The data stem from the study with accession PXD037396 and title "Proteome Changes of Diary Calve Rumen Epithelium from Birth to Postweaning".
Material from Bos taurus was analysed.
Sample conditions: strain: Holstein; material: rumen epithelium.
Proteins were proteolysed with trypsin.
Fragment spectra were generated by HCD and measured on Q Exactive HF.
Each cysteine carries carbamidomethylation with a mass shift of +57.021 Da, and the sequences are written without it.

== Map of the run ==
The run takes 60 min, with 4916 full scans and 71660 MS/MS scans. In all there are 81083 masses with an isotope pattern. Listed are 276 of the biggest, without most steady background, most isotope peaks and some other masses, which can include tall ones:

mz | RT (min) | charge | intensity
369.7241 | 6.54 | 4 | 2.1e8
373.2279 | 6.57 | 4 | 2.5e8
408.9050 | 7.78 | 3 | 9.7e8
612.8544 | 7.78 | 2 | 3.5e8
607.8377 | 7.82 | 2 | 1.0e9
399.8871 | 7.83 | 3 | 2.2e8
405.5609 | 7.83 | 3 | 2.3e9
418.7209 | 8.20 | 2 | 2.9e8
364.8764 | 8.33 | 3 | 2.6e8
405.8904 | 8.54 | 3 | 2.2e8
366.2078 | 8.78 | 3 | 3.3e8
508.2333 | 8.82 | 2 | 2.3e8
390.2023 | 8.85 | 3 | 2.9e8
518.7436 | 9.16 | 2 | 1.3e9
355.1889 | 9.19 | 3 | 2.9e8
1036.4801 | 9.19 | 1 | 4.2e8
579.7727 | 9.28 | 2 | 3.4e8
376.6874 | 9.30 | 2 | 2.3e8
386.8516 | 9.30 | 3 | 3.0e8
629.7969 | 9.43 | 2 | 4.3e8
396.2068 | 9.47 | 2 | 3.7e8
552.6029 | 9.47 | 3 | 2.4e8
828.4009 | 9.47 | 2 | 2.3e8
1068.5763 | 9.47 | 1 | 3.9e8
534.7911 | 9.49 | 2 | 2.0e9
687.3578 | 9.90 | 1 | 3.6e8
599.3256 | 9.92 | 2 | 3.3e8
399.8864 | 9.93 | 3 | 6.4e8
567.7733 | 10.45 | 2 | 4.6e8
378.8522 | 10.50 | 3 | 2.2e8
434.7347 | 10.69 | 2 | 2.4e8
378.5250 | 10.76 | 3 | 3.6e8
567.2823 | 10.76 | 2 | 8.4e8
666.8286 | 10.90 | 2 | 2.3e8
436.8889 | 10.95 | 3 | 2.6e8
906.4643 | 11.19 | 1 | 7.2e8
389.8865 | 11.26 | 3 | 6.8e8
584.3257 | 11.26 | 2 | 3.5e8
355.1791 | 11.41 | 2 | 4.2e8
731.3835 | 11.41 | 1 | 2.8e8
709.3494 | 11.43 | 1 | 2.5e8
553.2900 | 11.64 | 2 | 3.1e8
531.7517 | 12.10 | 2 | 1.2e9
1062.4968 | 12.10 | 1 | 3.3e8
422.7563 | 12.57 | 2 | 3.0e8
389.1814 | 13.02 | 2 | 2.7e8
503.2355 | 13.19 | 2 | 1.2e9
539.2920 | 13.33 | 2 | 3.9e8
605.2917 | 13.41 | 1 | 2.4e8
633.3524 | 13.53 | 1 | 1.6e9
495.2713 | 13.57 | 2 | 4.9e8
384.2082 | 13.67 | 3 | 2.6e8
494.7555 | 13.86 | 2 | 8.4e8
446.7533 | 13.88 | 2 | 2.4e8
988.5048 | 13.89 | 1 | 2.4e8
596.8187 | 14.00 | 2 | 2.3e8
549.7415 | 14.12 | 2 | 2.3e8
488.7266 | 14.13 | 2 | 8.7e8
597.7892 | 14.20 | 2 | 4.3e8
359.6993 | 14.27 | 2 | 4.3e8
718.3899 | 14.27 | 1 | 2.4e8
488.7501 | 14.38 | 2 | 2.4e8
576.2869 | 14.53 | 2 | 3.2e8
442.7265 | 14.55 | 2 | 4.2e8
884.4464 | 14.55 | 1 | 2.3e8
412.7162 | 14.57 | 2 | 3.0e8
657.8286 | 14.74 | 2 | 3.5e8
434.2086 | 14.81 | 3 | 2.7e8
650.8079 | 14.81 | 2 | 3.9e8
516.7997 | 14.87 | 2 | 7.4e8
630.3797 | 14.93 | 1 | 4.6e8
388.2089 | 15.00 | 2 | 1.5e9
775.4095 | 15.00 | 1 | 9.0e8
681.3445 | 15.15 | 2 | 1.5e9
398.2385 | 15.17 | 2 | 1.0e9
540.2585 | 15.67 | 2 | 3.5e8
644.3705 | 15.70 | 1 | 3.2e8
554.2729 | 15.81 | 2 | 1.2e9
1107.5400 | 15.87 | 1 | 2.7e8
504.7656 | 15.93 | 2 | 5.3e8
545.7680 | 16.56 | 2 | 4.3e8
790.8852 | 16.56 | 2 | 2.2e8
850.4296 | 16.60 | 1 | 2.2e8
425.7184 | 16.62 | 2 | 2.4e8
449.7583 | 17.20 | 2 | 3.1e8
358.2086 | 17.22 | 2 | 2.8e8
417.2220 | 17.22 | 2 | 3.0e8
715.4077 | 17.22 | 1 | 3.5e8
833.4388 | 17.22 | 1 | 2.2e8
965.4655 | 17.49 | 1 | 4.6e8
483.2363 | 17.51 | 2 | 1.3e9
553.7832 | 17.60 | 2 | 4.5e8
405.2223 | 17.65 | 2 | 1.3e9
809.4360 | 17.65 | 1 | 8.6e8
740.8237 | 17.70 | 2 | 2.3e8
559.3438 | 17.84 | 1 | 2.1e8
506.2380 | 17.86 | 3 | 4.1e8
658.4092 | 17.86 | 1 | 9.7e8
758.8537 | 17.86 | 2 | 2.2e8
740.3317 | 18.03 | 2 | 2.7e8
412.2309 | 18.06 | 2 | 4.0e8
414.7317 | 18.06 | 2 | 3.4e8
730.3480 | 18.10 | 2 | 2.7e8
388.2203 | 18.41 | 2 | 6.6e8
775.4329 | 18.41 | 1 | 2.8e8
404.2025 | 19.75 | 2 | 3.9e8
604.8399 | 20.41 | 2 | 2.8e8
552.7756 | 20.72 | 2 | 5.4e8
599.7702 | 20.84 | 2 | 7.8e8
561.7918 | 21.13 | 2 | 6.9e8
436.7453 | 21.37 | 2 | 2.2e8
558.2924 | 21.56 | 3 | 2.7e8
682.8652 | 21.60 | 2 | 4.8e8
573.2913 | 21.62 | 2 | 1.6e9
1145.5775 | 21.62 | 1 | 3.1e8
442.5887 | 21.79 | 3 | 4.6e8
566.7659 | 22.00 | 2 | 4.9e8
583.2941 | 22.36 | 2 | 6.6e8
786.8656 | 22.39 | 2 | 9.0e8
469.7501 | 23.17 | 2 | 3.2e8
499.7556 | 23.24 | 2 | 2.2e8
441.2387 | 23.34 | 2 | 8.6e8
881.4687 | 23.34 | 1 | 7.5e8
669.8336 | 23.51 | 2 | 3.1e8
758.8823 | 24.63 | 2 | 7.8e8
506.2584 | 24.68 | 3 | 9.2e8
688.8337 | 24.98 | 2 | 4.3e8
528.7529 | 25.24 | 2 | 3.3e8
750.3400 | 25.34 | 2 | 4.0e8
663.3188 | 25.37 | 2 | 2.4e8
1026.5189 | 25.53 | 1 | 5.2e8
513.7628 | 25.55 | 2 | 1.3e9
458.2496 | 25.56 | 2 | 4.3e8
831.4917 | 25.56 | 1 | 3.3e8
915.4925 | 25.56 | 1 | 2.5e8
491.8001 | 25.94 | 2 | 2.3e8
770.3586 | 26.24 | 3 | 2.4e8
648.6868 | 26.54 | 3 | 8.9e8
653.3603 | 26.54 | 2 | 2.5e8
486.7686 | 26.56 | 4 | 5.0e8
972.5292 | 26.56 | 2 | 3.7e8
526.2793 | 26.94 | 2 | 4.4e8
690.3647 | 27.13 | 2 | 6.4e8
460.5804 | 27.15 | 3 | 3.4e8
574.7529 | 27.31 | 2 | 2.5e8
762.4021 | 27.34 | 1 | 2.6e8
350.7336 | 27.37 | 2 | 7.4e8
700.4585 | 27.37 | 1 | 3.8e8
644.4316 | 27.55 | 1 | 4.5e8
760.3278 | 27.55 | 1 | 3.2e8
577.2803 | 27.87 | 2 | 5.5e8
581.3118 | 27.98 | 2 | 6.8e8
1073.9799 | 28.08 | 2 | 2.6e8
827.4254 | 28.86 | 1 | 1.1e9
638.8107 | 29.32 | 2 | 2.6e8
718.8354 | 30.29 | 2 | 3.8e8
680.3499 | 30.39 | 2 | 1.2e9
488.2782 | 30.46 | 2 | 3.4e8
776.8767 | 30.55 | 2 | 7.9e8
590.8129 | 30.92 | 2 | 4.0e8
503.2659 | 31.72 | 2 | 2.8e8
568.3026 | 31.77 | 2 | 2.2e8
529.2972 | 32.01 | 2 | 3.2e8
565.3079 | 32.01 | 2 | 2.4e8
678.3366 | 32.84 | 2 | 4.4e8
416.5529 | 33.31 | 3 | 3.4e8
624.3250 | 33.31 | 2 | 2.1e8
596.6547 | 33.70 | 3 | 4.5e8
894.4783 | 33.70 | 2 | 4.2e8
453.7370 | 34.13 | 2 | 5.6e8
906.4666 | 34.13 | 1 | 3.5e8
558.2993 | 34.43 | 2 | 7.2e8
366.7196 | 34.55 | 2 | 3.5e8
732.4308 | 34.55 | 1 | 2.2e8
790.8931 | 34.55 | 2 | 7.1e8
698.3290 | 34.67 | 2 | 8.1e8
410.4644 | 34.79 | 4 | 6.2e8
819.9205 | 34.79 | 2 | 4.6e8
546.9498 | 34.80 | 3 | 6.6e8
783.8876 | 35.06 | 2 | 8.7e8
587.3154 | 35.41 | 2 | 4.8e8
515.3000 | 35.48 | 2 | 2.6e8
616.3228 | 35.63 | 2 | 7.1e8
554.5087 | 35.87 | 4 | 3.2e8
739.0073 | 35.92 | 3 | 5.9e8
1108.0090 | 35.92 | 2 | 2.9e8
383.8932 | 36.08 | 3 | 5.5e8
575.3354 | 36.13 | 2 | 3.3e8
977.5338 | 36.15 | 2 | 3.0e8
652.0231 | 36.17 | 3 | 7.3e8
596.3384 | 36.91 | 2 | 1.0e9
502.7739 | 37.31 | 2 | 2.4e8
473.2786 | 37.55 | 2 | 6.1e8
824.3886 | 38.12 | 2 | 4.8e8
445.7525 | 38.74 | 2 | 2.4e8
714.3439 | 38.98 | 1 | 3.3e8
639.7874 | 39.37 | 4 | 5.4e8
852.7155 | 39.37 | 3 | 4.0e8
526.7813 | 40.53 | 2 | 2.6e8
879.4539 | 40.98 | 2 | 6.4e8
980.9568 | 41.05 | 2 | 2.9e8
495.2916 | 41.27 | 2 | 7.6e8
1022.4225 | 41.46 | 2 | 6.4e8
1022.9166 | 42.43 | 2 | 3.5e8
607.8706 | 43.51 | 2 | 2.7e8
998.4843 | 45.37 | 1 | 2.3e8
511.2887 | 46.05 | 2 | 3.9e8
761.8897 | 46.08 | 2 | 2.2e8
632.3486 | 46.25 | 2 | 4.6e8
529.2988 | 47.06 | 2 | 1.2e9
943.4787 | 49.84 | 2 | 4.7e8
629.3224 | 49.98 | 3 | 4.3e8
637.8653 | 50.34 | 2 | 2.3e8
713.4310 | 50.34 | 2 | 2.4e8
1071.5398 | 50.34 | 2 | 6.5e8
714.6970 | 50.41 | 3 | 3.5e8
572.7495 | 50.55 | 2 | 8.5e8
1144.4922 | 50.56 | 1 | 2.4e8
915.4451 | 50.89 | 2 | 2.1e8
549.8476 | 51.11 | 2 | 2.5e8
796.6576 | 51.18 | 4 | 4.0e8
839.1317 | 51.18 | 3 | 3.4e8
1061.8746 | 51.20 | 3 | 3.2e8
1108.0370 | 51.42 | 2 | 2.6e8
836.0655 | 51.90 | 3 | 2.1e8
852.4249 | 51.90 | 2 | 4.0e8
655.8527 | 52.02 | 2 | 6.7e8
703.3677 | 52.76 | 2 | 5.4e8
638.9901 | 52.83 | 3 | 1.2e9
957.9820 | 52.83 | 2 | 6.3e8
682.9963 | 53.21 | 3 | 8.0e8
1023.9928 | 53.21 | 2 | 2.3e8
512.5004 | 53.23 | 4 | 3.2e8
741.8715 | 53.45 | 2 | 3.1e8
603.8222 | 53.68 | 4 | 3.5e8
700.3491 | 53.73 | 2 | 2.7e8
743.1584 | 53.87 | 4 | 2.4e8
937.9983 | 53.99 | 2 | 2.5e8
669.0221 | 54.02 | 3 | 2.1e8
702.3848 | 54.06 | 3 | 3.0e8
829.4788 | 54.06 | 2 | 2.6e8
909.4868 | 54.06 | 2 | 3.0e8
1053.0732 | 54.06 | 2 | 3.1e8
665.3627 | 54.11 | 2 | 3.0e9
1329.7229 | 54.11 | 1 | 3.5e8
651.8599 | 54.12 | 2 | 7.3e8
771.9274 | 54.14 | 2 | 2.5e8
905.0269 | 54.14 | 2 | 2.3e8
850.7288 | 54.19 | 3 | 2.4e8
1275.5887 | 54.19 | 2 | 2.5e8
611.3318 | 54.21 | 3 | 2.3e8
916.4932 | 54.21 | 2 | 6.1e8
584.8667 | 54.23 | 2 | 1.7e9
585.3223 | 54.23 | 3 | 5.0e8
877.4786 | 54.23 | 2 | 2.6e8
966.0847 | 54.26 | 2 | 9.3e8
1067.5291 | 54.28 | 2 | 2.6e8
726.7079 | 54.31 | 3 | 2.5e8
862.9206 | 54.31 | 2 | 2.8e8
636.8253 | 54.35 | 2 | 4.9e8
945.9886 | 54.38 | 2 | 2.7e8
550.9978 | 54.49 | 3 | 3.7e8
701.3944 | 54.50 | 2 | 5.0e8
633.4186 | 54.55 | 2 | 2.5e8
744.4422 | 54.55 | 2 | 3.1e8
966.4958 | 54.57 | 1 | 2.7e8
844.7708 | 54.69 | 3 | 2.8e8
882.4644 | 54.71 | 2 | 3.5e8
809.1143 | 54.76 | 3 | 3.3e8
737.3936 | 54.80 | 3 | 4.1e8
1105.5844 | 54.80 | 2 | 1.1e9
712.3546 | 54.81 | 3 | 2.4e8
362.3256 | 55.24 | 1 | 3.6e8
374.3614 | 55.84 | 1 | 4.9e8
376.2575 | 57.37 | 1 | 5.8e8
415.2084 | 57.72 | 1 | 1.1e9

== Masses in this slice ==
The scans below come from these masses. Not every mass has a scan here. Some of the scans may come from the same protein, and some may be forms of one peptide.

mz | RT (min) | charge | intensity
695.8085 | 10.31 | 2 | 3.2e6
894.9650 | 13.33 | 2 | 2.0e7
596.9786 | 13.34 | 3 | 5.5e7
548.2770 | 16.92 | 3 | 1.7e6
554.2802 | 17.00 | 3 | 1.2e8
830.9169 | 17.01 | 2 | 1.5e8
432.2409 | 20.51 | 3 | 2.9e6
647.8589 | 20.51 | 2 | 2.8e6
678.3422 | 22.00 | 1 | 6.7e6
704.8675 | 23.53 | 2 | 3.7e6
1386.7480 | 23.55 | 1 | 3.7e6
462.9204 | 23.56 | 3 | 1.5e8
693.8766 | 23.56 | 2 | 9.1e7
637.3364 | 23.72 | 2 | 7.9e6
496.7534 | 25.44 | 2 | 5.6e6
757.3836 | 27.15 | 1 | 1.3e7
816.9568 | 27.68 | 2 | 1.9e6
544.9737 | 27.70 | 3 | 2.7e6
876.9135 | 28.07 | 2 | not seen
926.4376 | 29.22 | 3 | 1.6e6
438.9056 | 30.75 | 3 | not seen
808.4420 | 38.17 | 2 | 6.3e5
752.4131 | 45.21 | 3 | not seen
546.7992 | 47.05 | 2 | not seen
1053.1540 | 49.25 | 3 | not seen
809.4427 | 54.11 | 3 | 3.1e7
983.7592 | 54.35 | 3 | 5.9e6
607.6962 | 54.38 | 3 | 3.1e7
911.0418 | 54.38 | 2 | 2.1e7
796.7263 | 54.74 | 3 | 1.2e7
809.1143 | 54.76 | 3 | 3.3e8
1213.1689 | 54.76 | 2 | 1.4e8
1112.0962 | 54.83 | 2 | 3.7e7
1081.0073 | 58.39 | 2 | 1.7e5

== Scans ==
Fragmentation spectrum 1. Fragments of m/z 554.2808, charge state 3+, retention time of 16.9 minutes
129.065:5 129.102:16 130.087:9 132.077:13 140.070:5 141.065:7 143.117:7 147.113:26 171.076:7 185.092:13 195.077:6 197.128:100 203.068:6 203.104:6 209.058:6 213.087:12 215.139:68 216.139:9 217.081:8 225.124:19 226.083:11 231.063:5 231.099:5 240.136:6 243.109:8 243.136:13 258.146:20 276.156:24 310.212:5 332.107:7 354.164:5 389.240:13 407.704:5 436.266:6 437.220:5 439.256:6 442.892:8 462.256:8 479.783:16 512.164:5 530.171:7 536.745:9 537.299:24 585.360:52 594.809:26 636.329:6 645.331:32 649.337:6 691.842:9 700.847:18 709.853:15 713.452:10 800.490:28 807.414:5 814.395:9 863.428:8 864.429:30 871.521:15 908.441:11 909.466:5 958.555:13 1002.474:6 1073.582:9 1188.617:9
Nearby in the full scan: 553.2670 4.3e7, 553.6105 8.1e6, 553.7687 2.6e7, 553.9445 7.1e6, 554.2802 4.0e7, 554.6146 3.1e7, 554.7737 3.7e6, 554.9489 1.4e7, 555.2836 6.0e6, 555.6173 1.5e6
Ion assignments:
147.11  y1 +K
276.16  y2 +E
389.24  y3 +L
585.36  y5 +PV
713.45  y6 +K
800.49  y7 +S
871.52  y8 +A
436.27  y8^2
958.56  y9 +S
479.78  y9^2
1073.58  y10 +D
537.30  y10^2
1188.62  y11 +D
594.81  y11^2
645.33  y12^2 +T
709.85  y13^2 +E
243.14  b2 +EL
129.10  y1-H2O
130.09  y1-NH3
258.15  y2-H2O
636.33  y12-H2O^2
700.85  y13-H2O^2
225.12  b2-H2O
354.16  b3-H2O
215.14  a2
197.13  internal PV
203.07  internal DS
203.10  internal ET-CO
213.09  internal ET-H2O
217.08  internal TD
231.06  internal DD
231.10  internal ET
310.21  internal PVL
332.11  internal TDD
439.26  internal PVLE
Peptide call: ELETDDSASKPVLEK, probability 99%

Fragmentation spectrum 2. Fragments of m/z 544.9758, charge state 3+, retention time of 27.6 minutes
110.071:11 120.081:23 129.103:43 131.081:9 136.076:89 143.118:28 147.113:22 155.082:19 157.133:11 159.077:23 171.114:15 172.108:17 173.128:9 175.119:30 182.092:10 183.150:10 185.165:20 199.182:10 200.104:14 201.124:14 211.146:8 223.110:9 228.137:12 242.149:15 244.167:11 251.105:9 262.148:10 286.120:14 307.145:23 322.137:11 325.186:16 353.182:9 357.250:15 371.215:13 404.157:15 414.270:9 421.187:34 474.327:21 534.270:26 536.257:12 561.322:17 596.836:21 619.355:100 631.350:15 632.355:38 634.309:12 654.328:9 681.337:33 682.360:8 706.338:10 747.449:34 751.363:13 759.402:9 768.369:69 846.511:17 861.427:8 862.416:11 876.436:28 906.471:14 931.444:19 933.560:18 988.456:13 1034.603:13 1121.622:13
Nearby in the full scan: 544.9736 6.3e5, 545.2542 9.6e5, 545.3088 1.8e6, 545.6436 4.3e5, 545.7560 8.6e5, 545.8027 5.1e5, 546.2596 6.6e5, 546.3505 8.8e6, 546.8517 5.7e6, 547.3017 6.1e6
Ion assignments:
175.12  y1 +R
262.15  y2 +S
619.36  y5 +PIF
747.45  y6 +K
846.51  y7 +V
933.56  y8 +S
1034.60  y9 +T
1121.62  y10 +S
561.32  y10^2
596.84  y11^2 +A
632.36  y12^2 +A
200.10  b2 +QA
182.09  b2-H2O
353.18  b4-NH3
682.36  b8-H2O
172.11  a2
242.15  internal AAV
120.08  imm(F)
Peptide call: QAAVAASTSVKPIFSR, probability 99%
Likely interfering peptide: TGYSFINCK/2 at m/z 545.25, with y1 147.11, b2 159.08, y2 307.15, b3 322.14, y3 421.19, y4 534.27, y5 681.34, y6 768.37, y8 988.46

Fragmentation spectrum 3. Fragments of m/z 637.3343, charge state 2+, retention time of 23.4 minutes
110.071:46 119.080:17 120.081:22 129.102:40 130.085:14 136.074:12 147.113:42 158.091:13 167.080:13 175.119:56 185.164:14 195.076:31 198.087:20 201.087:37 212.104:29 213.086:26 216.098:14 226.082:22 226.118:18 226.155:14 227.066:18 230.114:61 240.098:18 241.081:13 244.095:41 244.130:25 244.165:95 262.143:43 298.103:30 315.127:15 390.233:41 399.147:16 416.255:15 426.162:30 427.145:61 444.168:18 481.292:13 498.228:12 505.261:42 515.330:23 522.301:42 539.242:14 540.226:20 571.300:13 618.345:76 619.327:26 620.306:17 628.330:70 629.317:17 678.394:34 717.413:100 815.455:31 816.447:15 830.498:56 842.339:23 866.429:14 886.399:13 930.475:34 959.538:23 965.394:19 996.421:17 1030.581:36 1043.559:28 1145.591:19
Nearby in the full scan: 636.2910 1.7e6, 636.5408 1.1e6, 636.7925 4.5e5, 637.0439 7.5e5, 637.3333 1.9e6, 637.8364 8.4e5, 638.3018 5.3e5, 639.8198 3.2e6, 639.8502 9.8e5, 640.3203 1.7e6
Ion assignments:
147.11  y1 +K
262.14  y2 +D
390.23  y3 +K
505.26  y4 +D
618.35  y5 +L
717.41  y6 +V
830.50  y7 +I
959.54  y8 +E
1030.58  y9 +A
1145.59  y10 +D
244.10  b2 +QD
315.13  b3 +A
444.17  b4 +E
129.10  y1-H2O
130.09  y1-NH3
244.13  y2-H2O
226.08  b2-H2O
227.07  b2-NH3
298.10  b3-NH3
426.16  b4-H2O
427.15  b4-NH3
539.24  b5-H2O
540.23  b5-NH3
866.43  b8-H2O
216.10  a2
628.33  prec-H2O^2
201.09  internal AE
Peptide call: QDAEIVLDKDK, probability 99%

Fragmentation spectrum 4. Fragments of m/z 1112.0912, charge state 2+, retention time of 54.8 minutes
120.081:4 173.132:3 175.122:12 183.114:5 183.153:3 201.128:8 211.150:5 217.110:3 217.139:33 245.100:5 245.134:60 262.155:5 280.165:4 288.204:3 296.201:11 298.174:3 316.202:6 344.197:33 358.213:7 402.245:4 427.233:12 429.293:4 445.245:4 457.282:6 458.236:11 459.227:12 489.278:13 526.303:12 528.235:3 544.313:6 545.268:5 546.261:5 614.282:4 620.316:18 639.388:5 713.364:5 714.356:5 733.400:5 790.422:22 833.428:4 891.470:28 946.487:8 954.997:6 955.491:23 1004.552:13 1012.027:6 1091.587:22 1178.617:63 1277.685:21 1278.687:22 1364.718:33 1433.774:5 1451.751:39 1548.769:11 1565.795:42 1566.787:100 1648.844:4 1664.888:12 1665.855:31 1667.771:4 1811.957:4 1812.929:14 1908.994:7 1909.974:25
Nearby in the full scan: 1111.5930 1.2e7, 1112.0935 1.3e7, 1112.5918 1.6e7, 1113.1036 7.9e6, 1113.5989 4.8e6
Ion assignments:
288.20  y2 +IR
402.25  y3 +N
489.28  y4 +S
620.32  y5 +M
733.40  y6 +L
790.42  y7 +G
891.47  y8 +T
1004.55  y9 +L
1091.59  y10 +S
1178.62  y11 +S
1277.69  y12 +V
1364.72  y13 +S
1451.75  y14 +S
1566.79  y15 +N[Deamidated]
1665.86  y16 +V
833.43  y16^2
1812.93  y17 +F
1909.97  y18 +P
955.49  y18^2
1012.03  y19^2 +L
946.49  b9
1548.77  y15-H2O
183.11  b2-H2O
639.39  b6-H2O
280.17  internal SLP-H2O
298.17  internal SLP
344.20  internal PFV
358.21  internal LPF
445.25  internal SLPF
457.28  internal LPFV
459.23  internal PFVN[Deamidated]
120.08  imm(F)
1278.69  y12 M+1
Peptide call: ISLPFVN[Deamidated]SSVSSLTGLMSNIR, probability 98%

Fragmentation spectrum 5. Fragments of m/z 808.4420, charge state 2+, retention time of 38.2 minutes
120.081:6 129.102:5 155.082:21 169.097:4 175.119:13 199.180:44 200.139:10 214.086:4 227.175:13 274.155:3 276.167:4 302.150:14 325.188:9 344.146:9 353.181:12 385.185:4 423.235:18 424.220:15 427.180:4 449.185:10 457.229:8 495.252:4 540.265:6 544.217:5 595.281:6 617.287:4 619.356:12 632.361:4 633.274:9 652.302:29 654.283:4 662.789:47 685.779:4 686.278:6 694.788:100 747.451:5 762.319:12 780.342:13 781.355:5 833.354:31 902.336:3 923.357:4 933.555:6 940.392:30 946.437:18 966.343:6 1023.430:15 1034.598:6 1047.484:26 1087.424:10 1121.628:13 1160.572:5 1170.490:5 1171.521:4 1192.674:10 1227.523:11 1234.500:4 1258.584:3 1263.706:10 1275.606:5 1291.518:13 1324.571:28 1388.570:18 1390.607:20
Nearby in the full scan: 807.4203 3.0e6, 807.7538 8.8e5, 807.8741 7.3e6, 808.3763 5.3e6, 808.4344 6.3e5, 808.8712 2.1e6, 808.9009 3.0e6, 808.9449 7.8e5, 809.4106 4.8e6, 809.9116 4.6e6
Compared with scan 2, this peptide measures about 17.04 Da lighter. Recurring here: that scan's y1, y5, y6, y8, y9, y10 and y12^2.
Ion assignments:
175.12  y1 +R
619.36  y5
747.45  y6 +K
933.56  y8 +SV
1034.60  y9 +T
1121.63  y10 +S
1192.67  y11 +A
1263.71  y12 +A
632.36  y12^2
353.18  b4
424.22  b5 +A
495.25  b6 +A
155.08  a2
325.19  a4
120.08  imm(F)
Peptide call: [Gln->pyro-Glu]-QAAVAASTSVKPIFSR, probability 99%
Likely interfering peptide: IIPGFM[Oxidation]CQGGDFTR/2 at m/z 807.87, with b2 227.18, y2 276.17, y3 423.24, y5 595.28, y6 652.30, y8 940.39, y9 1087.42, y10 1234.50, y11 1291.52, y12 1388.57

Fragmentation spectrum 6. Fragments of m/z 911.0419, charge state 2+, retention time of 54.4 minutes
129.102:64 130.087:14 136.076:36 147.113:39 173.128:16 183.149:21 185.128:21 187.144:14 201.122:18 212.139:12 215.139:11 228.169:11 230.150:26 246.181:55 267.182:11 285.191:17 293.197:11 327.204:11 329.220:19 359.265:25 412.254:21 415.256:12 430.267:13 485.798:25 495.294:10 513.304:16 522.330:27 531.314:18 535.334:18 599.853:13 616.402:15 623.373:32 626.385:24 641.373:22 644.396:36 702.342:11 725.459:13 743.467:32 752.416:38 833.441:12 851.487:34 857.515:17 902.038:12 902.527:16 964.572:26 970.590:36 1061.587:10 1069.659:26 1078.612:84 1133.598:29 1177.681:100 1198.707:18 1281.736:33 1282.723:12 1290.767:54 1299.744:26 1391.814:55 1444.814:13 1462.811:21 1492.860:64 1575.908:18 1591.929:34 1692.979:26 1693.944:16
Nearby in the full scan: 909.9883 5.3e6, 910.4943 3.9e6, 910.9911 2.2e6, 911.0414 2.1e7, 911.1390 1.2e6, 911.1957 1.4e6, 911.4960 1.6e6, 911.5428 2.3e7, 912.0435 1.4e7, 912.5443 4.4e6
Ion assignments:
147.11  y1 +K
246.18  y2 +V
359.27  y3 +I
522.33  y4 +Y
623.37  y5 +T
752.42  y6 +E
851.49  y7 +V
964.57  y8 +L
1078.61  y9 +N
1177.68  y10 +V
1290.77  y11 +L
1391.81  y12 +T
1492.86  y13 +T
1591.93  y14 +V
1692.98  y15 +T
230.15  b2 +KT
329.22  b3 +V
430.27  b4 +T
531.31  b5 +T
644.40  b6 +L
743.47  b7 +V
857.52  b8 +N
970.59  b9 +L
485.80  b9^2
1069.66  b10 +V
535.33  b10^2
1198.71  b11 +E
599.85  b11^2
1299.74  b12 +T
1462.81  b13 +Y
1575.91  b14 +I
129.10  y1-H2O
130.09  y1-NH3
228.17  y2-H2O
1061.59  y9-NH3
212.14  b2-H2O
412.25  b4-H2O
513.30  b5-H2O
626.39  b6-H2O
725.46  b7-H2O
1281.74  b12-H2O
1282.72  b12-NH3
641.37  b12-H2O^2
1444.81  b13-H2O
616.40  a6
902.04  prec-H2O^2
902.53  prec-NH3^2
173.13  internal TV-CO
187.14  internal TL-CO
201.12  internal TV
215.14  internal TL
327.20  internal LVN
415.26  internal VTTL
136.08  imm(Y)
Peptide call: KTVTTLVNLVETYIVK, probability 99%

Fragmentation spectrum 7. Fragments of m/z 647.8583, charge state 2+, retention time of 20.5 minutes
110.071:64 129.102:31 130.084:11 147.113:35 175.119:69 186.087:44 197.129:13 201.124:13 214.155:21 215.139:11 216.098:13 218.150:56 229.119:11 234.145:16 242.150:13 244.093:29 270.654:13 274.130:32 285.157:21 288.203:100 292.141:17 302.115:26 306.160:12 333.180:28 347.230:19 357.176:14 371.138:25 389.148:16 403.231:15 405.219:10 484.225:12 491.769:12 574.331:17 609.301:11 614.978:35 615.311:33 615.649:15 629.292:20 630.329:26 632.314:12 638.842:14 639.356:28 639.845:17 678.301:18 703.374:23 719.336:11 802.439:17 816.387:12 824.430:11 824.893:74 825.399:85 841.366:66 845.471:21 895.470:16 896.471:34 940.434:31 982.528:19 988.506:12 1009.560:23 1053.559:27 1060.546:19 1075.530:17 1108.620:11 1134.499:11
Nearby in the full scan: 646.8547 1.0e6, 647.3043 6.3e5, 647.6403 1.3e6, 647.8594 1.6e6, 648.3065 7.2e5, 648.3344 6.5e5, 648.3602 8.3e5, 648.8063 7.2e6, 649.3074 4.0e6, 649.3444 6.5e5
Ion assignments:
147.11  y1 +K
218.15  y2 +A
333.18  y3 +D
845.47  y8
982.53  y9 +H
491.77  y9^2
1053.56  y10 +A
242.15  b2 +QL
129.10  y1-H2O
130.08  y1-NH3
201.12  y2-NH3
632.31  b6-NH3
719.34  b7-NH3
1060.55  b10-NH3
214.16  a2
110.07  imm(H)
Peptide call: QLAHAQSILDAK, probability 99%

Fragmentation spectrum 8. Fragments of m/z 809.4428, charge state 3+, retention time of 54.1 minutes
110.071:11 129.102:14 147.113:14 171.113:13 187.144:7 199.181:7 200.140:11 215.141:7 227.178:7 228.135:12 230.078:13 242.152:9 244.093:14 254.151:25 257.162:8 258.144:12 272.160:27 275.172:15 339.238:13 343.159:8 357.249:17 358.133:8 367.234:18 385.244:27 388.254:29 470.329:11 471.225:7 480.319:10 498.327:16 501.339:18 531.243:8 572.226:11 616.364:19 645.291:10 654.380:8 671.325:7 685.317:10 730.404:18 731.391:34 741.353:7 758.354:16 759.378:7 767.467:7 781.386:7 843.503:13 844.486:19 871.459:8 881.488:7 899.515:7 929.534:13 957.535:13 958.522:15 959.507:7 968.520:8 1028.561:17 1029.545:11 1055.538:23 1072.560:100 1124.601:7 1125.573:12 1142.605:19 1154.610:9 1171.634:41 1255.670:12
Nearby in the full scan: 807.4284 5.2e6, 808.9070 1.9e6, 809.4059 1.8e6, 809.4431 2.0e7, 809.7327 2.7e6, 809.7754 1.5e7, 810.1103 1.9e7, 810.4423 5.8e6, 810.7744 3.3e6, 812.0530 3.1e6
Ion assignments:
147.11  y1 +K
275.17  y2 +Q
388.25  y3 +L
501.34  y4 +I
616.36  y5 +D
731.39  y6 +N[Deamidated]
844.49  y7 +L
958.52  y8 +N
1072.56  y9 +N
1171.63  y10 +V
171.11  b2 +IG
272.16  b3 +T
385.24  b4 +I
498.33  b5 +I
899.52  b9
1028.56  b10 +E
1142.61  b11 +N
1255.67  b12 +L
129.10  y1-H2O
257.16  y2-H2O
258.14  y2-NH3
1055.54  y9-NH3
1154.61  y10-NH3
254.15  b3-H2O
367.23  b4-H2O
480.32  b5-H2O
654.38  b7-H2O
767.47  b8-H2O
1124.60  b11-H2O
1125.57  b11-NH3
357.25  a4
187.14  internal TI-CO
200.14  internal LN-CO
215.14  internal TI
228.14  internal LN
244.09  internal NE
343.16  internal NLN[Deamidated]
358.13  internal NEN
Peptide call: IGTIISSLNENLVNNLN[Deamidated]DILQK, probability 65%; alternatively IGTIISSLNENLVNN[Deamidated]LNDILQK, probability 25%; alternatively IGTIISSLNENLVN[Deamidated]NLNDILQK, probability 10%

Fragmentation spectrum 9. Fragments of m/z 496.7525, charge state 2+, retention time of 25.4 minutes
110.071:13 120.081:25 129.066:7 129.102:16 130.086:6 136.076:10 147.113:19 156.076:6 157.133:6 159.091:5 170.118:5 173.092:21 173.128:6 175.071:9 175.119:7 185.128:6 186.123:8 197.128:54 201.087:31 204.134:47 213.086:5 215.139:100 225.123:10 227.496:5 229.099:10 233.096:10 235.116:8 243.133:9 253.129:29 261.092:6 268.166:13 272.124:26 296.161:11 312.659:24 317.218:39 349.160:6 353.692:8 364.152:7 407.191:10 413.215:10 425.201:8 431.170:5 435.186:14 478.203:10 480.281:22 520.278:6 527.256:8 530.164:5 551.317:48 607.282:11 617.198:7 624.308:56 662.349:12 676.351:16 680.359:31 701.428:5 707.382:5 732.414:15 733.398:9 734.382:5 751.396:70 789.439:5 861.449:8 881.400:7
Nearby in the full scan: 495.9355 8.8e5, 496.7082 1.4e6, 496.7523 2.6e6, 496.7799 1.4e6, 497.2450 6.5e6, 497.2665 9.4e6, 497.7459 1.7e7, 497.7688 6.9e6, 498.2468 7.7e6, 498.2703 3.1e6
Ion assignments:
147.11  y1 +K
732.41  y6
861.45  y7 +E
261.09  b2 +ME
129.10  y1-H2O
130.09  y1-NH3
233.10  a2
Peptide call: MELEETIK, probability 90%
Likely interfering peptide: EIAEAYLGK/2 at m/z 497.26, with y2 204.13, b2 243.13, y3 317.22, y4 480.28, y5 551.32, y6 680.36, y7 751.40

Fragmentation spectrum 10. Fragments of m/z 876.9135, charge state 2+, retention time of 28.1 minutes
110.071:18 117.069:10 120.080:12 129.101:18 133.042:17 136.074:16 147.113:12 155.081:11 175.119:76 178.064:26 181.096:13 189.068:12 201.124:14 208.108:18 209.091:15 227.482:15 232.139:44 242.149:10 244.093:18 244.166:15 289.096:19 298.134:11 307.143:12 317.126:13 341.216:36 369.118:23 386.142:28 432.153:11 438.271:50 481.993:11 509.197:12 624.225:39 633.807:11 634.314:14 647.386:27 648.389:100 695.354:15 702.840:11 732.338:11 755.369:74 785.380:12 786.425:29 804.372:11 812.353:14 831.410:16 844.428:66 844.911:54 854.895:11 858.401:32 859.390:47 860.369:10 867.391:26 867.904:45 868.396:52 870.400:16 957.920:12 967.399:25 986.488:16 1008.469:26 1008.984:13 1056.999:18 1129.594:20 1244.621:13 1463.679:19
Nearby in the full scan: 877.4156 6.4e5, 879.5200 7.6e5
Ion assignments:
175.12  y1 +R
786.43  y7
1129.59  y10 +ITE
1244.62  y11 +D
755.37  y13^2 +KD[Cation:Na]
244.09  b3 +AGD
509.20  b5 +KD[Cation:Na]
624.23  b6 +D
967.40  b9 +ITE
804.37  y14-NH3^2
867.90  prec-H2O^2
868.40  prec-NH3^2
133.04  imm(C(cam))
Peptide call: AGDKDDITEPAVCALR and a sodium ion in place of a proton (+21.982 Da), position not fixed by the fragments, probability 40%

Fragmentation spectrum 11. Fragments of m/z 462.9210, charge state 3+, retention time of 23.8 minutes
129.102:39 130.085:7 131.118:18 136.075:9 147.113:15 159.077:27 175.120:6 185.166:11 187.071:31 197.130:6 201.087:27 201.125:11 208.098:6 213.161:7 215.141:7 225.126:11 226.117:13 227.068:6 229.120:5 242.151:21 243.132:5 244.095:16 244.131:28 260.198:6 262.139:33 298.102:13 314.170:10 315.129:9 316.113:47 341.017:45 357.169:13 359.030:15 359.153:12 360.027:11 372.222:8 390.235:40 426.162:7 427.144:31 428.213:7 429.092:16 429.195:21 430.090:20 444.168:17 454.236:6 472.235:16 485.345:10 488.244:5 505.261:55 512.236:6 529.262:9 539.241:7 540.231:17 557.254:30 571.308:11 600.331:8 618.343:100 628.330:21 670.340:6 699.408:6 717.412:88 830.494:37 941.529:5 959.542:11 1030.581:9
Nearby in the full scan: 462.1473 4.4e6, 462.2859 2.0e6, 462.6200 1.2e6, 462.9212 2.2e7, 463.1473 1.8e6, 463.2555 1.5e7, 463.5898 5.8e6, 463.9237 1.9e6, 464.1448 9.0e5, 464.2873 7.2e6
Against scan 3, the neutral mass is about 113.09 Da heavier. Shared peaks include scan 3's y2, y3, y4, y5, y6, y7, y8 and y9. Shifted by that mass: that scan's b3 to 428.21 (b4 here), b4 to 557.25 (b5 here).
Ion assignments:
147.11  y1 +K
262.14  y2 +D
390.24  y3 +K
505.26  y4 +D
618.34  y5 +L
717.41  y6 +V
830.49  y7 +I
959.54  y8 +E
1030.58  y9 +A
242.15  b2 +IQ
428.21  b4 +DA
557.25  b5 +E
670.34  b6 +I
129.10  y1-H2O
130.09  y1-NH3
244.13  y2-H2O
372.22  y3-H2O
600.33  y5-H2O
699.41  y6-H2O
941.53  y8-H2O
628.33  y11-H2O^2
225.13  b2-NH3
539.24  b5-H2O
540.23  b5-NH3
529.26  a5
159.08  internal DA-CO
185.17  internal IV-CO
187.07  internal DA
201.09  internal AE
201.13  internal LD-CO
213.16  internal IV
215.14  internal EI-CO
229.12  internal LD
243.13  internal EI
244.10  internal QD
298.10  internal DAE-H2O
314.17  internal AEI
315.13  internal QDA
316.11  internal DAE
359.15  internal DKD
429.20  internal DAEI
444.17  internal QDAE
Peptide call: IQDAEIVLDKDK, probability 99%

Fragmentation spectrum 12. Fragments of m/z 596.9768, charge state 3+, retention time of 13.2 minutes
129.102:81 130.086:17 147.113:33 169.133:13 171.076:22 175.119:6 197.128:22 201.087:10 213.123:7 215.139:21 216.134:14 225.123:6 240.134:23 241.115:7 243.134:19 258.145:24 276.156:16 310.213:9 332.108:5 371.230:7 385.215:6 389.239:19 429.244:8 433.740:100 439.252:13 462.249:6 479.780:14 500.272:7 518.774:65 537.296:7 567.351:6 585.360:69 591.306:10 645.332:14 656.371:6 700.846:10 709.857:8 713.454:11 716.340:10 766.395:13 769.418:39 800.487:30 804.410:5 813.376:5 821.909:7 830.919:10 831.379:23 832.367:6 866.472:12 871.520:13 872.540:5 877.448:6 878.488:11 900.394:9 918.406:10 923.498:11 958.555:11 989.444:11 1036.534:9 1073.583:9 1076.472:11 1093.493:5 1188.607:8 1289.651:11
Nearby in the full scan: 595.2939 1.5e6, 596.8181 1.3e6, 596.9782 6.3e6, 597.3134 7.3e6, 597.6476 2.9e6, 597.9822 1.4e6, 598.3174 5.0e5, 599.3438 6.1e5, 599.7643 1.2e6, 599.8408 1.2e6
Relative to scan 1, the neutral mass is about 128.09 Da heavier. Shared peaks include that scan's y8, y9, y9^2, y10, y10^2, y11, y12^2 and y13^2. Shifted by that mass: scan 1's b2 to 371.23 (b3 here).
Ion assignments:
147.11  y1 +K
276.16  y2 +E
389.24  y3 +L
585.36  y5 +PV
713.45  y6 +K
800.49  y7 +S
871.52  y8 +A
958.56  y9 +S
479.78  y9^2
1073.58  y10 +D
537.30  y10^2
1188.61  y11 +D
1289.65  y12 +T
645.33  y12^2
709.86  y13^2 +E
766.40  y14^2 +L
830.92  y15^2 +E
258.15  b2 +KE
371.23  b3 +L
500.27  b4 +E
716.34  b6 +TD
831.38  b7 +D
918.41  b8 +S
989.44  b9 +A
1076.47  b10 +S
700.85  b13^2 +KPV
821.91  b15^2 +LE
129.10  y1-H2O
130.09  y1-NH3
567.35  y5-H2O
240.13  b2-H2O
241.12  b2-NH3
900.39  b8-H2O
591.31  prec-NH3^3
169.13  internal PV-CO
197.13  internal PV
215.14  internal EL-CO
216.13  internal SK
225.12  internal EL-H2O
243.13  internal EL
310.21  internal PVL
332.11  internal TDD
439.25  internal PVLE
Peptide call: KELETDDSASKPVLEK, probability 99%

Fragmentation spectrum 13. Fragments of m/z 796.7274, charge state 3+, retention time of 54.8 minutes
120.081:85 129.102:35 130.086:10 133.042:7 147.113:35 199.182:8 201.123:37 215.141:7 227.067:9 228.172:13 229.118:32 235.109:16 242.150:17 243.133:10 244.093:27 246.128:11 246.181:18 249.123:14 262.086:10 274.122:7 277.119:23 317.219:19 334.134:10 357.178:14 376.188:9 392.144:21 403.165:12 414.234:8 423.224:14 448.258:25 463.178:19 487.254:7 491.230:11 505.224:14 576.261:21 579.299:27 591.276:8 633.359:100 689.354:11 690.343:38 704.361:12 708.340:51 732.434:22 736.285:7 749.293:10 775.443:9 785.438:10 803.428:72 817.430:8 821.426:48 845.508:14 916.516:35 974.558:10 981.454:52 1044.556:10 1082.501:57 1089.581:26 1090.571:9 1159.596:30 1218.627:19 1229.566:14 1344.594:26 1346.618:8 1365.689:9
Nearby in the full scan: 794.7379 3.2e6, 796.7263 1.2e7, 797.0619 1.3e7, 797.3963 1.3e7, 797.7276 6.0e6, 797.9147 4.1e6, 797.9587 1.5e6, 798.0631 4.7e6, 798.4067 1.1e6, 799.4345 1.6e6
Ion assignments:
147.11  y1 +K
246.18  y2 +V
317.22  y3 +A
448.26  y4 +M
579.30  y5 +M
708.34  y6 +E
821.43  y7 +L
981.45  y8 +C
491.23  y8^2
1082.50  y9 +T
1229.57  y10 +F
1344.59  y11 +D
228.17  b2 +VK
414.23  b4 +AD
690.34  b6 +FE
803.43  b7 +L
916.52  b8 +L
1159.60  b10 +QD
704.36  b12^2 +FT
129.10  y1-H2O
130.09  y1-NH3
242.15  internal LQ
243.13  internal EL
244.09  internal QD
246.13  internal CL-CO
249.12  internal FT
262.09  internal TC
274.12  internal CL
277.12  internal FE
357.18  internal LQD
392.14  internal DFE
403.17  internal CLE
463.18  internal ADFE
505.22  internal DFEL
120.08  imm(F)
133.04  imm(C(cam))
Peptide call: VKADFELLQDFTCLEMMAVK, probability 99%

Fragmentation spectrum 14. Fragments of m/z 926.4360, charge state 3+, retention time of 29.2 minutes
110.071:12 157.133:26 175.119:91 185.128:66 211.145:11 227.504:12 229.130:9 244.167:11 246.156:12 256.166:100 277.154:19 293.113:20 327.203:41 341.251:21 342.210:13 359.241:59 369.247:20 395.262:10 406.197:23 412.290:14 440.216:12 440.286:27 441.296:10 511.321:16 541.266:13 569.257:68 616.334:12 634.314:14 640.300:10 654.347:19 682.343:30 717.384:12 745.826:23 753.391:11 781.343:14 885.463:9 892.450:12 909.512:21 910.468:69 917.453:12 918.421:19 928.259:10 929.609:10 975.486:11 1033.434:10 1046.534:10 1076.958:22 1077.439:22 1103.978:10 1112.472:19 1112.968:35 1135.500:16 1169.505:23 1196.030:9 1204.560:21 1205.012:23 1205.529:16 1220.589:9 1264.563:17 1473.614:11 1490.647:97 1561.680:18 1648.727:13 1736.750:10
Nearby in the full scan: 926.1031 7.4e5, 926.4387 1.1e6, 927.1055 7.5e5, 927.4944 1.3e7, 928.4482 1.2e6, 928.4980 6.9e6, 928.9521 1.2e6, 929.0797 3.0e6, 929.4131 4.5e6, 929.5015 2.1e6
Ion assignments:
244.17  y2 +PK
616.33  y5 +SER
717.38  y6 +T
975.49  y8 +EE
1135.50  y9 +C
1264.56  y10 +E
1490.65  y12 +PE
745.83  y12^2
1561.68  y13 +A
781.34  y13^2
1648.73  y14 +S
1033.43  y18^2
1076.96  y19^2 +S
1112.47  y20^2 +A
185.13  b2 +LA
256.17  b3 +A
369.25  b4 +I
440.29  b5 +A
1473.61  y12-NH3
1196.03  y22-NH3^2
909.51  b10-H2O
157.13  a2
412.29  a5
327.20  internal AAIA
1112.97  y20^2 M+1
Peptide call: LAAIALASSENSSAPEECEETSERPK isolated at M+1, probability 35%; alternatively LAAIALASSEN[Deamidated]SSAPEECEETSERPK, probability 25%

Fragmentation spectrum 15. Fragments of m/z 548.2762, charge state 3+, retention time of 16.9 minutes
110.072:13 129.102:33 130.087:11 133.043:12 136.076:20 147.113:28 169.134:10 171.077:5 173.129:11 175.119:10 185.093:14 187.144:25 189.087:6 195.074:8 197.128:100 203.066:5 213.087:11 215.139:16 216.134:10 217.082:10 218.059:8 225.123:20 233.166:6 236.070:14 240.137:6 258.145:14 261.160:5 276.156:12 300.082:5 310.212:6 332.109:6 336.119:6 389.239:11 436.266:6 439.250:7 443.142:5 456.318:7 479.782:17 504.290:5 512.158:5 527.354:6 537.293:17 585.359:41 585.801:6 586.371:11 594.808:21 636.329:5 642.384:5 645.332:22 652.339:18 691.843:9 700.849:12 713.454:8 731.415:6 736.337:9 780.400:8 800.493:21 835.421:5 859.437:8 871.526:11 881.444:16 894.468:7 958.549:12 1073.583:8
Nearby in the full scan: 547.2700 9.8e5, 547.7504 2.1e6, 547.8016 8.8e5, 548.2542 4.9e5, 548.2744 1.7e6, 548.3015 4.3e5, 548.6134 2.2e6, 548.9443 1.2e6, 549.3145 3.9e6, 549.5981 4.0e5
Ion assignments:
147.11  y1 +K
276.16  y2 +E
389.24  y3 +L
585.36  y5 +PV
713.45  y6 +K
800.49  y7 +S
871.53  y8 +A
436.27  y8^2
958.55  y9 +S
479.78  y9^2
1073.58  y10 +D
537.29  y10^2
594.81  y11^2 +D
636.33  y12^2 +T[Dehydrated]
700.85  y13^2 +E
129.10  y1-H2O
130.09  y1-NH3
258.15  y2-H2O
585.80  y11-H2O^2
691.84  y13-H2O^2
225.12  b2-H2O
215.14  a2
310.21  internal PVL
443.14  internal ET[Dehydrated]DD
Peptide call: ELET[Dehydrated]DDSASKPVLEK, probability 35%; alternatively ELE[Dehydrated]TDDSASKPVLEK, probability 30%; alternatively ELETD[Dehydrated]DSASKPVLEK, probability 20%

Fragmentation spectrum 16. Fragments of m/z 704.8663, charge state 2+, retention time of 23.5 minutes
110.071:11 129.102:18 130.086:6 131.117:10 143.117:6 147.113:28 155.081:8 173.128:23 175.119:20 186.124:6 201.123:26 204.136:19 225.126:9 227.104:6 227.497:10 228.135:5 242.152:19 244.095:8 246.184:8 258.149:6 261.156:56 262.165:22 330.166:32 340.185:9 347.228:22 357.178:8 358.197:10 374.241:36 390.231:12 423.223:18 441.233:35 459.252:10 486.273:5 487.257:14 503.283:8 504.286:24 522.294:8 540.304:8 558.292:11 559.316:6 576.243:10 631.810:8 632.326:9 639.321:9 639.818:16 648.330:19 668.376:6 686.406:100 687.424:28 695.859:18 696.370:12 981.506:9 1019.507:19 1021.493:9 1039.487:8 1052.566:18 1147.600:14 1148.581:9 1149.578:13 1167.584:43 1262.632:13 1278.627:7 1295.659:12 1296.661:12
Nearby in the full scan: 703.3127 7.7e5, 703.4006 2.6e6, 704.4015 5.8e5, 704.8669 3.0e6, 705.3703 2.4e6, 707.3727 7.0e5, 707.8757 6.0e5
Compared with scan 11, the neutral mass is about 21.98 Da heavier. Shared peaks include scan 11's b2, y1 and y3. Moved by the same mass: that scan's y9 to 1052.57.
Ion assignments:
147.11  y1 +K
390.23  y3 +KD
1052.57  y9
1167.58  y10 +D
1295.66  y11 +Q
648.33  y11^2
242.15  b2 +IQ
357.18  b3 +D
1019.51  b9
1147.60  b10 +K
1262.63  b11 +D
631.81  b11^2
129.10  y1-H2O
130.09  y1-NH3
487.26  y4-H2O
1149.58  y10-H2O
1278.63  y11-NH3
639.32  y11-H2O^2
639.82  y11-NH3^2
225.13  b2-NH3
695.86  prec-H2O^2
1296.66  y11 M+1
Peptide call: IQDAEIVLDKDK with a sodium ion in place of a proton (+21.982 Da); the site is not settled, probability 90%

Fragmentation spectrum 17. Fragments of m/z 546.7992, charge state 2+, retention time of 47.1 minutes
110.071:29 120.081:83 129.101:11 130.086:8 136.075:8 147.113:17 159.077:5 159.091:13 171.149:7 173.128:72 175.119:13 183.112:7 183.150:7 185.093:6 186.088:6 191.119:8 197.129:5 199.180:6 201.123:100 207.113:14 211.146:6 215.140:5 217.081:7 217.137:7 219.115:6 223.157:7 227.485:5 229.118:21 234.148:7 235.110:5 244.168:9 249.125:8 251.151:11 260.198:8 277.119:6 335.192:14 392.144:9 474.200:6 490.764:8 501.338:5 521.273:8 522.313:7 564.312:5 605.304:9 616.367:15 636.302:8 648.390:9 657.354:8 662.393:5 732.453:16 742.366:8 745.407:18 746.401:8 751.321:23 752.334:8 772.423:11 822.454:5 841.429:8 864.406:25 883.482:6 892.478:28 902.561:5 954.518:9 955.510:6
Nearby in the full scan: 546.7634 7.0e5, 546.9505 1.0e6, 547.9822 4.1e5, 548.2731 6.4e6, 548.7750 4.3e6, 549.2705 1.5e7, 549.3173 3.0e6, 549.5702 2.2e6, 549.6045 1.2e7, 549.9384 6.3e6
Ion assignments:
147.11  y1 +K
260.20  y2 +L
501.34  y4 +IQ
616.37  y5 +D
745.41  y6 +E
892.48  y7 +F
201.12  b2 +SL
129.10  y1-H2O
130.09  y1-NH3
183.11  b2-H2O
173.13  a2
229.12  internal DI
249.13  internal FE-CO
277.12  internal FE
392.14  internal FED
120.08  imm(F)
Peptide call: SLFEDIQLK, probability 99%
Likely interfering peptide: FSAELHLVHWNSAK/3 at m/z 546.95, with b2 235.11, y5 605.30, y6 742.37, y7 841.43, y8 954.52

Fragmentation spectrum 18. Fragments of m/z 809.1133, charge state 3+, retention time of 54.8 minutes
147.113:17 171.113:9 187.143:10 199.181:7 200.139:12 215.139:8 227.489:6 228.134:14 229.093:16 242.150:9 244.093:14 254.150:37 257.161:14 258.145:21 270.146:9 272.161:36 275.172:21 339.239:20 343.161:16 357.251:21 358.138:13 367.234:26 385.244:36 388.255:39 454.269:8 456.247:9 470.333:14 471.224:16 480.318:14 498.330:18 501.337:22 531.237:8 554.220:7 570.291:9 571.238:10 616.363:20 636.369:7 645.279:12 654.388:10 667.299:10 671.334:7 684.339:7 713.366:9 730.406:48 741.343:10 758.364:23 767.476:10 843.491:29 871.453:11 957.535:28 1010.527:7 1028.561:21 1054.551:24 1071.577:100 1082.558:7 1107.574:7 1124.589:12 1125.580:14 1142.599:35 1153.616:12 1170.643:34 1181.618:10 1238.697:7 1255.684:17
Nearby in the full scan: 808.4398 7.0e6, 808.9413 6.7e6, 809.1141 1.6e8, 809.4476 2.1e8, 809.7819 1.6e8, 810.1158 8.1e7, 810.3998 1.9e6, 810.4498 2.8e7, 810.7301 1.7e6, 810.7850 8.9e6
Ion assignments:
147.11  y1 +K
275.17  y2 +Q
388.26  y3 +L
501.34  y4 +I
616.36  y5 +D
730.41  y6 +N
843.49  y7 +L
957.54  y8 +N
1071.58  y9 +N
1170.64  y10 +V
171.11  b2 +IG
272.16  b3 +T
385.24  b4 +I
498.33  b5 +I
1028.56  b10
1142.60  b11 +N
1255.68  b12 +L
257.16  y2-H2O
258.15  y2-NH3
1054.55  y9-NH3
1153.62  y10-NH3
254.15  b3-H2O
367.23  b4-H2O
480.32  b5-H2O
654.39  b7-H2O
767.48  b8-H2O
1124.59  b11-H2O
1125.58  b11-NH3
357.25  a4
470.33  a5
187.14  internal TI-CO
200.14  internal LN-CO
215.14  internal TI
228.13  internal LN
229.09  internal NN
242.15  internal LQ
244.09  internal NE
343.16  internal LND
358.14  internal NEN
456.25  internal ENLV
Peptide call: IGTIISSLNENLVNNLNDILQK, probability 99%

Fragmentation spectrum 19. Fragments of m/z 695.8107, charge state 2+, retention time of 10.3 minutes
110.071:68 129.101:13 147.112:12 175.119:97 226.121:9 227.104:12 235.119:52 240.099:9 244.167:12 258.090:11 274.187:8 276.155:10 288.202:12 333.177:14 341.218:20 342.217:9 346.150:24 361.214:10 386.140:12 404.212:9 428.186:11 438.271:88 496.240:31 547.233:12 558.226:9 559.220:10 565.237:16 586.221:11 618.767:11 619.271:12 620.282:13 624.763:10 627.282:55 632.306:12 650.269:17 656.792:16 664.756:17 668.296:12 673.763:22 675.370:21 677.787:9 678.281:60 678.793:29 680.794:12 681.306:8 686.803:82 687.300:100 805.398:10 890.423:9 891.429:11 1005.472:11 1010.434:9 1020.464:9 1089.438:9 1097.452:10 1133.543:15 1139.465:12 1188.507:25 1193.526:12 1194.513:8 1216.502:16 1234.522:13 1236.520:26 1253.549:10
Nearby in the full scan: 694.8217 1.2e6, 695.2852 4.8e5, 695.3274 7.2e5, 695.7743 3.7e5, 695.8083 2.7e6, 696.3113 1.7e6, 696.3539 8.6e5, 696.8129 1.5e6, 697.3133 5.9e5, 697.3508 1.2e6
Ion assignments:
175.12  y1 +R
274.19  y2 +V
361.21  y3 +S
805.40  y7
1005.47  y9 +AE
1253.55  y11 +PE[Cation:Na]
627.28  y11^2
235.12  b2 +HP
386.14  b3 +E[Cation:Na]
586.22  b5 +AE
559.22  b10^2
1216.50  b11 +V
1139.47  y10-NH3
1236.52  y11-NH3
618.77  y11-NH3^2
558.23  a5
1188.51  a11
686.80  prec-H2O^2
687.30  prec-NH3^2
110.07  imm(H)
619.27  y11-NH3^2 M+1
Peptide call: HPEAEMAQNSVR, carrying a sodium ion in place of a proton (+21.982 Da) at an undetermined site, probability 90%

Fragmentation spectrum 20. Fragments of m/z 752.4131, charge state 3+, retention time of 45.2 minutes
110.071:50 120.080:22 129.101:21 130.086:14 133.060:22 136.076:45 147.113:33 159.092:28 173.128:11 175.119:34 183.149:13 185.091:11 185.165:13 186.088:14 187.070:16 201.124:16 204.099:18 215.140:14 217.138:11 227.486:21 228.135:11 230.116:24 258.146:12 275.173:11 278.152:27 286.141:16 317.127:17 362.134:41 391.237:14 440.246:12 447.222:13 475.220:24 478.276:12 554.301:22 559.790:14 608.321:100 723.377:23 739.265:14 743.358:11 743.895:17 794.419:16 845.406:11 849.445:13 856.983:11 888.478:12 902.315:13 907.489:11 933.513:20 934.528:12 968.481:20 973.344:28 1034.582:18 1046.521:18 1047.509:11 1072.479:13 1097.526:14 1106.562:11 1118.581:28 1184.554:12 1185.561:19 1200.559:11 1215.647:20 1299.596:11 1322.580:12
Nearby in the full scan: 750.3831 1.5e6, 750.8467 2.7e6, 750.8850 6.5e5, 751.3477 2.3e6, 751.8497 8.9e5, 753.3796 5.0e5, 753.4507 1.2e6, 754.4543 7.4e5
Ion assignments:
147.11  y1 +K
478.28  y4 +PPH
933.51  y8
1034.58  y9 +T
317.13  b3 +GMQ
907.49  b8
1106.56  b10 +AQ
888.48  b16^2
129.10  y1-H2O
130.09  y1-NH3
110.07  imm(H)
Peptide call: GMQLLHINAQLTDALRPPHK isolated at M+2, probability 80%

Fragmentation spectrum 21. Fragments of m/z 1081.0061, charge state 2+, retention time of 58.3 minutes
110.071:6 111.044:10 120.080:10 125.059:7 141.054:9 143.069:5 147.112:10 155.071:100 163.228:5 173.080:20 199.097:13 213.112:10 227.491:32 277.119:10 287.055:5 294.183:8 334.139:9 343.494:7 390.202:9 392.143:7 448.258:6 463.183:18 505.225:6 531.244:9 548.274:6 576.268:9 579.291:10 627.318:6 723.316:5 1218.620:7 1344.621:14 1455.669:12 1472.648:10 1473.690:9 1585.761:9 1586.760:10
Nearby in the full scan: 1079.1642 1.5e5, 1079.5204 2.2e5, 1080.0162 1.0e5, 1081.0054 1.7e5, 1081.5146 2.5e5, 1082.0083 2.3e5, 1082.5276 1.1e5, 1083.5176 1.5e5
Compared with scan 13, this peptide measures about 227.16 Da lighter. The peaks in common include that scan's y1, y4, y5 and y11. Shifted by that mass: scan 13's b6 to 463.18 (b4 here), b7 to 576.27 (b5 here).
Ion assignments:
147.11  y1 +K
448.26  y4 +MAV
579.29  y5 +M
1344.62  y11
1472.65  y12 +Q
1585.76  y13 +L
334.14  b3 +ADF
463.18  b4 +E
576.27  b5 +L
548.27  a5
390.20  internal FEL
392.14  internal DFE
505.23  internal DFEL
120.08  imm(F)
1586.76  y13 M+1
Peptide call: ADFELLQDFTCLEMMAVK, probability 90%

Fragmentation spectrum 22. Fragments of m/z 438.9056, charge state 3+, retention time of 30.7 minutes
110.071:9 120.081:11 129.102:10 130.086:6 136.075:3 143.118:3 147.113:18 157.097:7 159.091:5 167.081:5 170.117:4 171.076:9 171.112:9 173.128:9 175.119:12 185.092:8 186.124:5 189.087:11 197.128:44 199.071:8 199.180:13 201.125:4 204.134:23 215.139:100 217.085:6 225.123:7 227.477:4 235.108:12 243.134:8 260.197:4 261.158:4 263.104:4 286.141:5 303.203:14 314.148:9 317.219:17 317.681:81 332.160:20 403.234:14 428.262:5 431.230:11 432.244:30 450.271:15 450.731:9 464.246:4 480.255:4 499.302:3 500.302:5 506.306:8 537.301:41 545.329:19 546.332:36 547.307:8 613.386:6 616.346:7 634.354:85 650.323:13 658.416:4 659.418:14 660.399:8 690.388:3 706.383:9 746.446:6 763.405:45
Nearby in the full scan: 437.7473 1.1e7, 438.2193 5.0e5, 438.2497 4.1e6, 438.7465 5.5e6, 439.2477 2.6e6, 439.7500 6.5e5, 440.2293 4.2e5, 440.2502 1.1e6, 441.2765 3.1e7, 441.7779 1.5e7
Ion assignments:
175.12  y1 +R
225.12  y3^2 +HH
450.73  y7^2
189.09  b2 +TS
431.23  y3-H2O
171.08  b2-H2O
110.07  imm(H)
Peptide call: TSILHNLSHHR, probability 50%

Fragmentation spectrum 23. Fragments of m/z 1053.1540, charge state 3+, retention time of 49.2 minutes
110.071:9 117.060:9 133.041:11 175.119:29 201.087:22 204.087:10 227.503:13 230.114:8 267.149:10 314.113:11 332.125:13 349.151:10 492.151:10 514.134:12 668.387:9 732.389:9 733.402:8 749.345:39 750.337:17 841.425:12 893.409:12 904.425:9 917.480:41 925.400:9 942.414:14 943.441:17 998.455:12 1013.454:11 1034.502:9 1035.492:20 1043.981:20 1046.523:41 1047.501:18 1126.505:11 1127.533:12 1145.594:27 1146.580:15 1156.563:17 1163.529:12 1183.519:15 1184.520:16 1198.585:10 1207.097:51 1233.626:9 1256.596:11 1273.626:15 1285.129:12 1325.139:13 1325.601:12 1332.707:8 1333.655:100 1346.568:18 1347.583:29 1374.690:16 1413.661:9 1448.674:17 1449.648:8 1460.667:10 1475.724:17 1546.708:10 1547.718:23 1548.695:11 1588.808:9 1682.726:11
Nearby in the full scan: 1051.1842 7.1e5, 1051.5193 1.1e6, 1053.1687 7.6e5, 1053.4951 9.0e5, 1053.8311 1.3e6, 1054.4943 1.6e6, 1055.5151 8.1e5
Ion assignments:
175.12  y1 +R
732.39  y6
917.48  y8 +GQ
1046.52  y9 +E
1145.59  y10 +V
1273.63  y11 +Q
1374.69  y12 +T
1475.72  y13 +T
1588.81  y14 +L
1156.56  y21^2
1207.10  y22^2 +T
1256.60  y23^2 +V
1285.13  y24^2 +G
1333.66  y25^2 +P
1413.66  y26^2 +C
201.09  b2 +EA
332.13  b3 +M
492.15  b4 +C
1682.73  b16
1198.59  y22-NH3^2
1325.14  y25-NH3^2
314.11  b3-H2O
1047.50  prec-NH3^3
133.04  imm(C(cam))
Peptide call: EAMCPGVTGEDSSLLLTTQVEGQTTNLQR and a sodium ion in place of a proton (+21.982 Da), position not fixed by the fragments, probability 90%

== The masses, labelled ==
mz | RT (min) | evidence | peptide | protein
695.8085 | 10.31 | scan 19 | HPEAEMAQNSVR with a sodium ion in place of a proton (+21.982 Da) (unlocalised) | JUP
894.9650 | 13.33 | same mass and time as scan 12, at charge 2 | KELETDDSASKPVLEK | BSP30C
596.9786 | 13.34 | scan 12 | KELETDDSASKPVLEK | BSP30C
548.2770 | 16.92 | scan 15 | ELET[Dehydrated]DDSASKPVLEK (site uncertain) | BSP30C
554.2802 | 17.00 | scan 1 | ELETDDSASKPVLEK | BSP30C
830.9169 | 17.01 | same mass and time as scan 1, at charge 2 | ELETDDSASKPVLEK | BSP30C
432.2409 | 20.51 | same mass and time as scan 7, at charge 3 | QLAHAQSILDAK | EBP
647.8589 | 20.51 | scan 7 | QLAHAQSILDAK | EBP
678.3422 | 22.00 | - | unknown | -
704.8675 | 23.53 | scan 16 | IQDAEIVLDKDK and a sodium ion in place of a proton (+21.982 Da), position not fixed by the fragments | BSP30C
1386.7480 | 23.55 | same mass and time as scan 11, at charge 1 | IQDAEIVLDKDK | BSP30C
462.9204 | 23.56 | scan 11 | IQDAEIVLDKDK | BSP30C
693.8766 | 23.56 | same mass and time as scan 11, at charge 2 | IQDAEIVLDKDK | BSP30C
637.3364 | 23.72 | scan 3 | QDAEIVLDKDK | BSP30C
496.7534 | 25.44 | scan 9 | MELEETIK | NDUFA6
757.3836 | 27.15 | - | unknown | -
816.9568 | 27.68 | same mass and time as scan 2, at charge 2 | QAAVAASTSVKPIFSR | NDUFA6
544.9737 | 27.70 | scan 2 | QAAVAASTSVKPIFSR | NDUFA6
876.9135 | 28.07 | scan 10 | AGDKDDITEPAVCALR plus a sodium ion in place of a proton (+21.982 Da), site not determined (only a guess) | JUP, if the peptide is right
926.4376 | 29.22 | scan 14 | LAAIALASSENSSAPEECEETSERPK isolated at M+1 (only a guess) | NOP56, if the peptide is right
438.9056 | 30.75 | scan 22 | TSILHNLSHHR (only a guess) | JUP, if the peptide is right
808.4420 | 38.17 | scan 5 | [Gln->pyro-Glu]-QAAVAASTSVKPIFSR | NDUFA6
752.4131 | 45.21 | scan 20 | GMQLLHINAQLTDALRPPHK isolated at M+2 (uncertain) | IFI30, if the peptide is right
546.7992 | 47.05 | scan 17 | SLFEDIQLK | ANK3
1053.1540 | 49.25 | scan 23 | EAMCPGVTGEDSSLLLTTQVEGQTTNLQR and a sodium ion in place of a proton (+21.982 Da), position not fixed by the fragments | JUP
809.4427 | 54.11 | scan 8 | IGTIISSLNENLVNNLN[Deamidated]DILQK (site uncertain) | BSP30C
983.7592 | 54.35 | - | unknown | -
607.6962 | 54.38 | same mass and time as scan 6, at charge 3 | KTVTTLVNLVETYIVK | BSP30C
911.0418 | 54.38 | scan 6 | KTVTTLVNLVETYIVK | BSP30C
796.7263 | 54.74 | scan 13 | VKADFELLQDFTCLEMMAVK | BSP30C
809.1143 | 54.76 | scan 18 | IGTIISSLNENLVNNLNDILQK | BSP30C
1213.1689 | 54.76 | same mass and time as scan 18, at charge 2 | IGTIISSLNENLVNNLNDILQK | BSP30C
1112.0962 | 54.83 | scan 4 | ISLPFVN[Deamidated]SSVSSLTGLMSNIR | BSP30C
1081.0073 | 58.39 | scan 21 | ADFELLQDFTCLEMMAVK | BSP30C

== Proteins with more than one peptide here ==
- Scans 1, 3, 4, 6, 8, 11, 12, 13, 15, 16, 18 and 21: 9 peptides of BPI fold containing family A, member 2C (BSP30C, Q0PH99). These scans cover residues 36-71, 78-89, 180-216 and 223-244 of its 251 residues.
- Scans 2, 5 and 9: 2 peptides of NADH dehydrogenase [ubiquinone] 1 alpha subcomplex subunit 6 (NDUFA6, Q02366). These scans cover residues 8-23 and 88-95 of its 128 residues.
- Scans 19 and 23: 2 peptides of Junction plakoglobin (JUP, Q8SPJ1). These scans cover residues 87-115 and 466-477 of its 745 residues. Scans 10 and 22 may belong here too.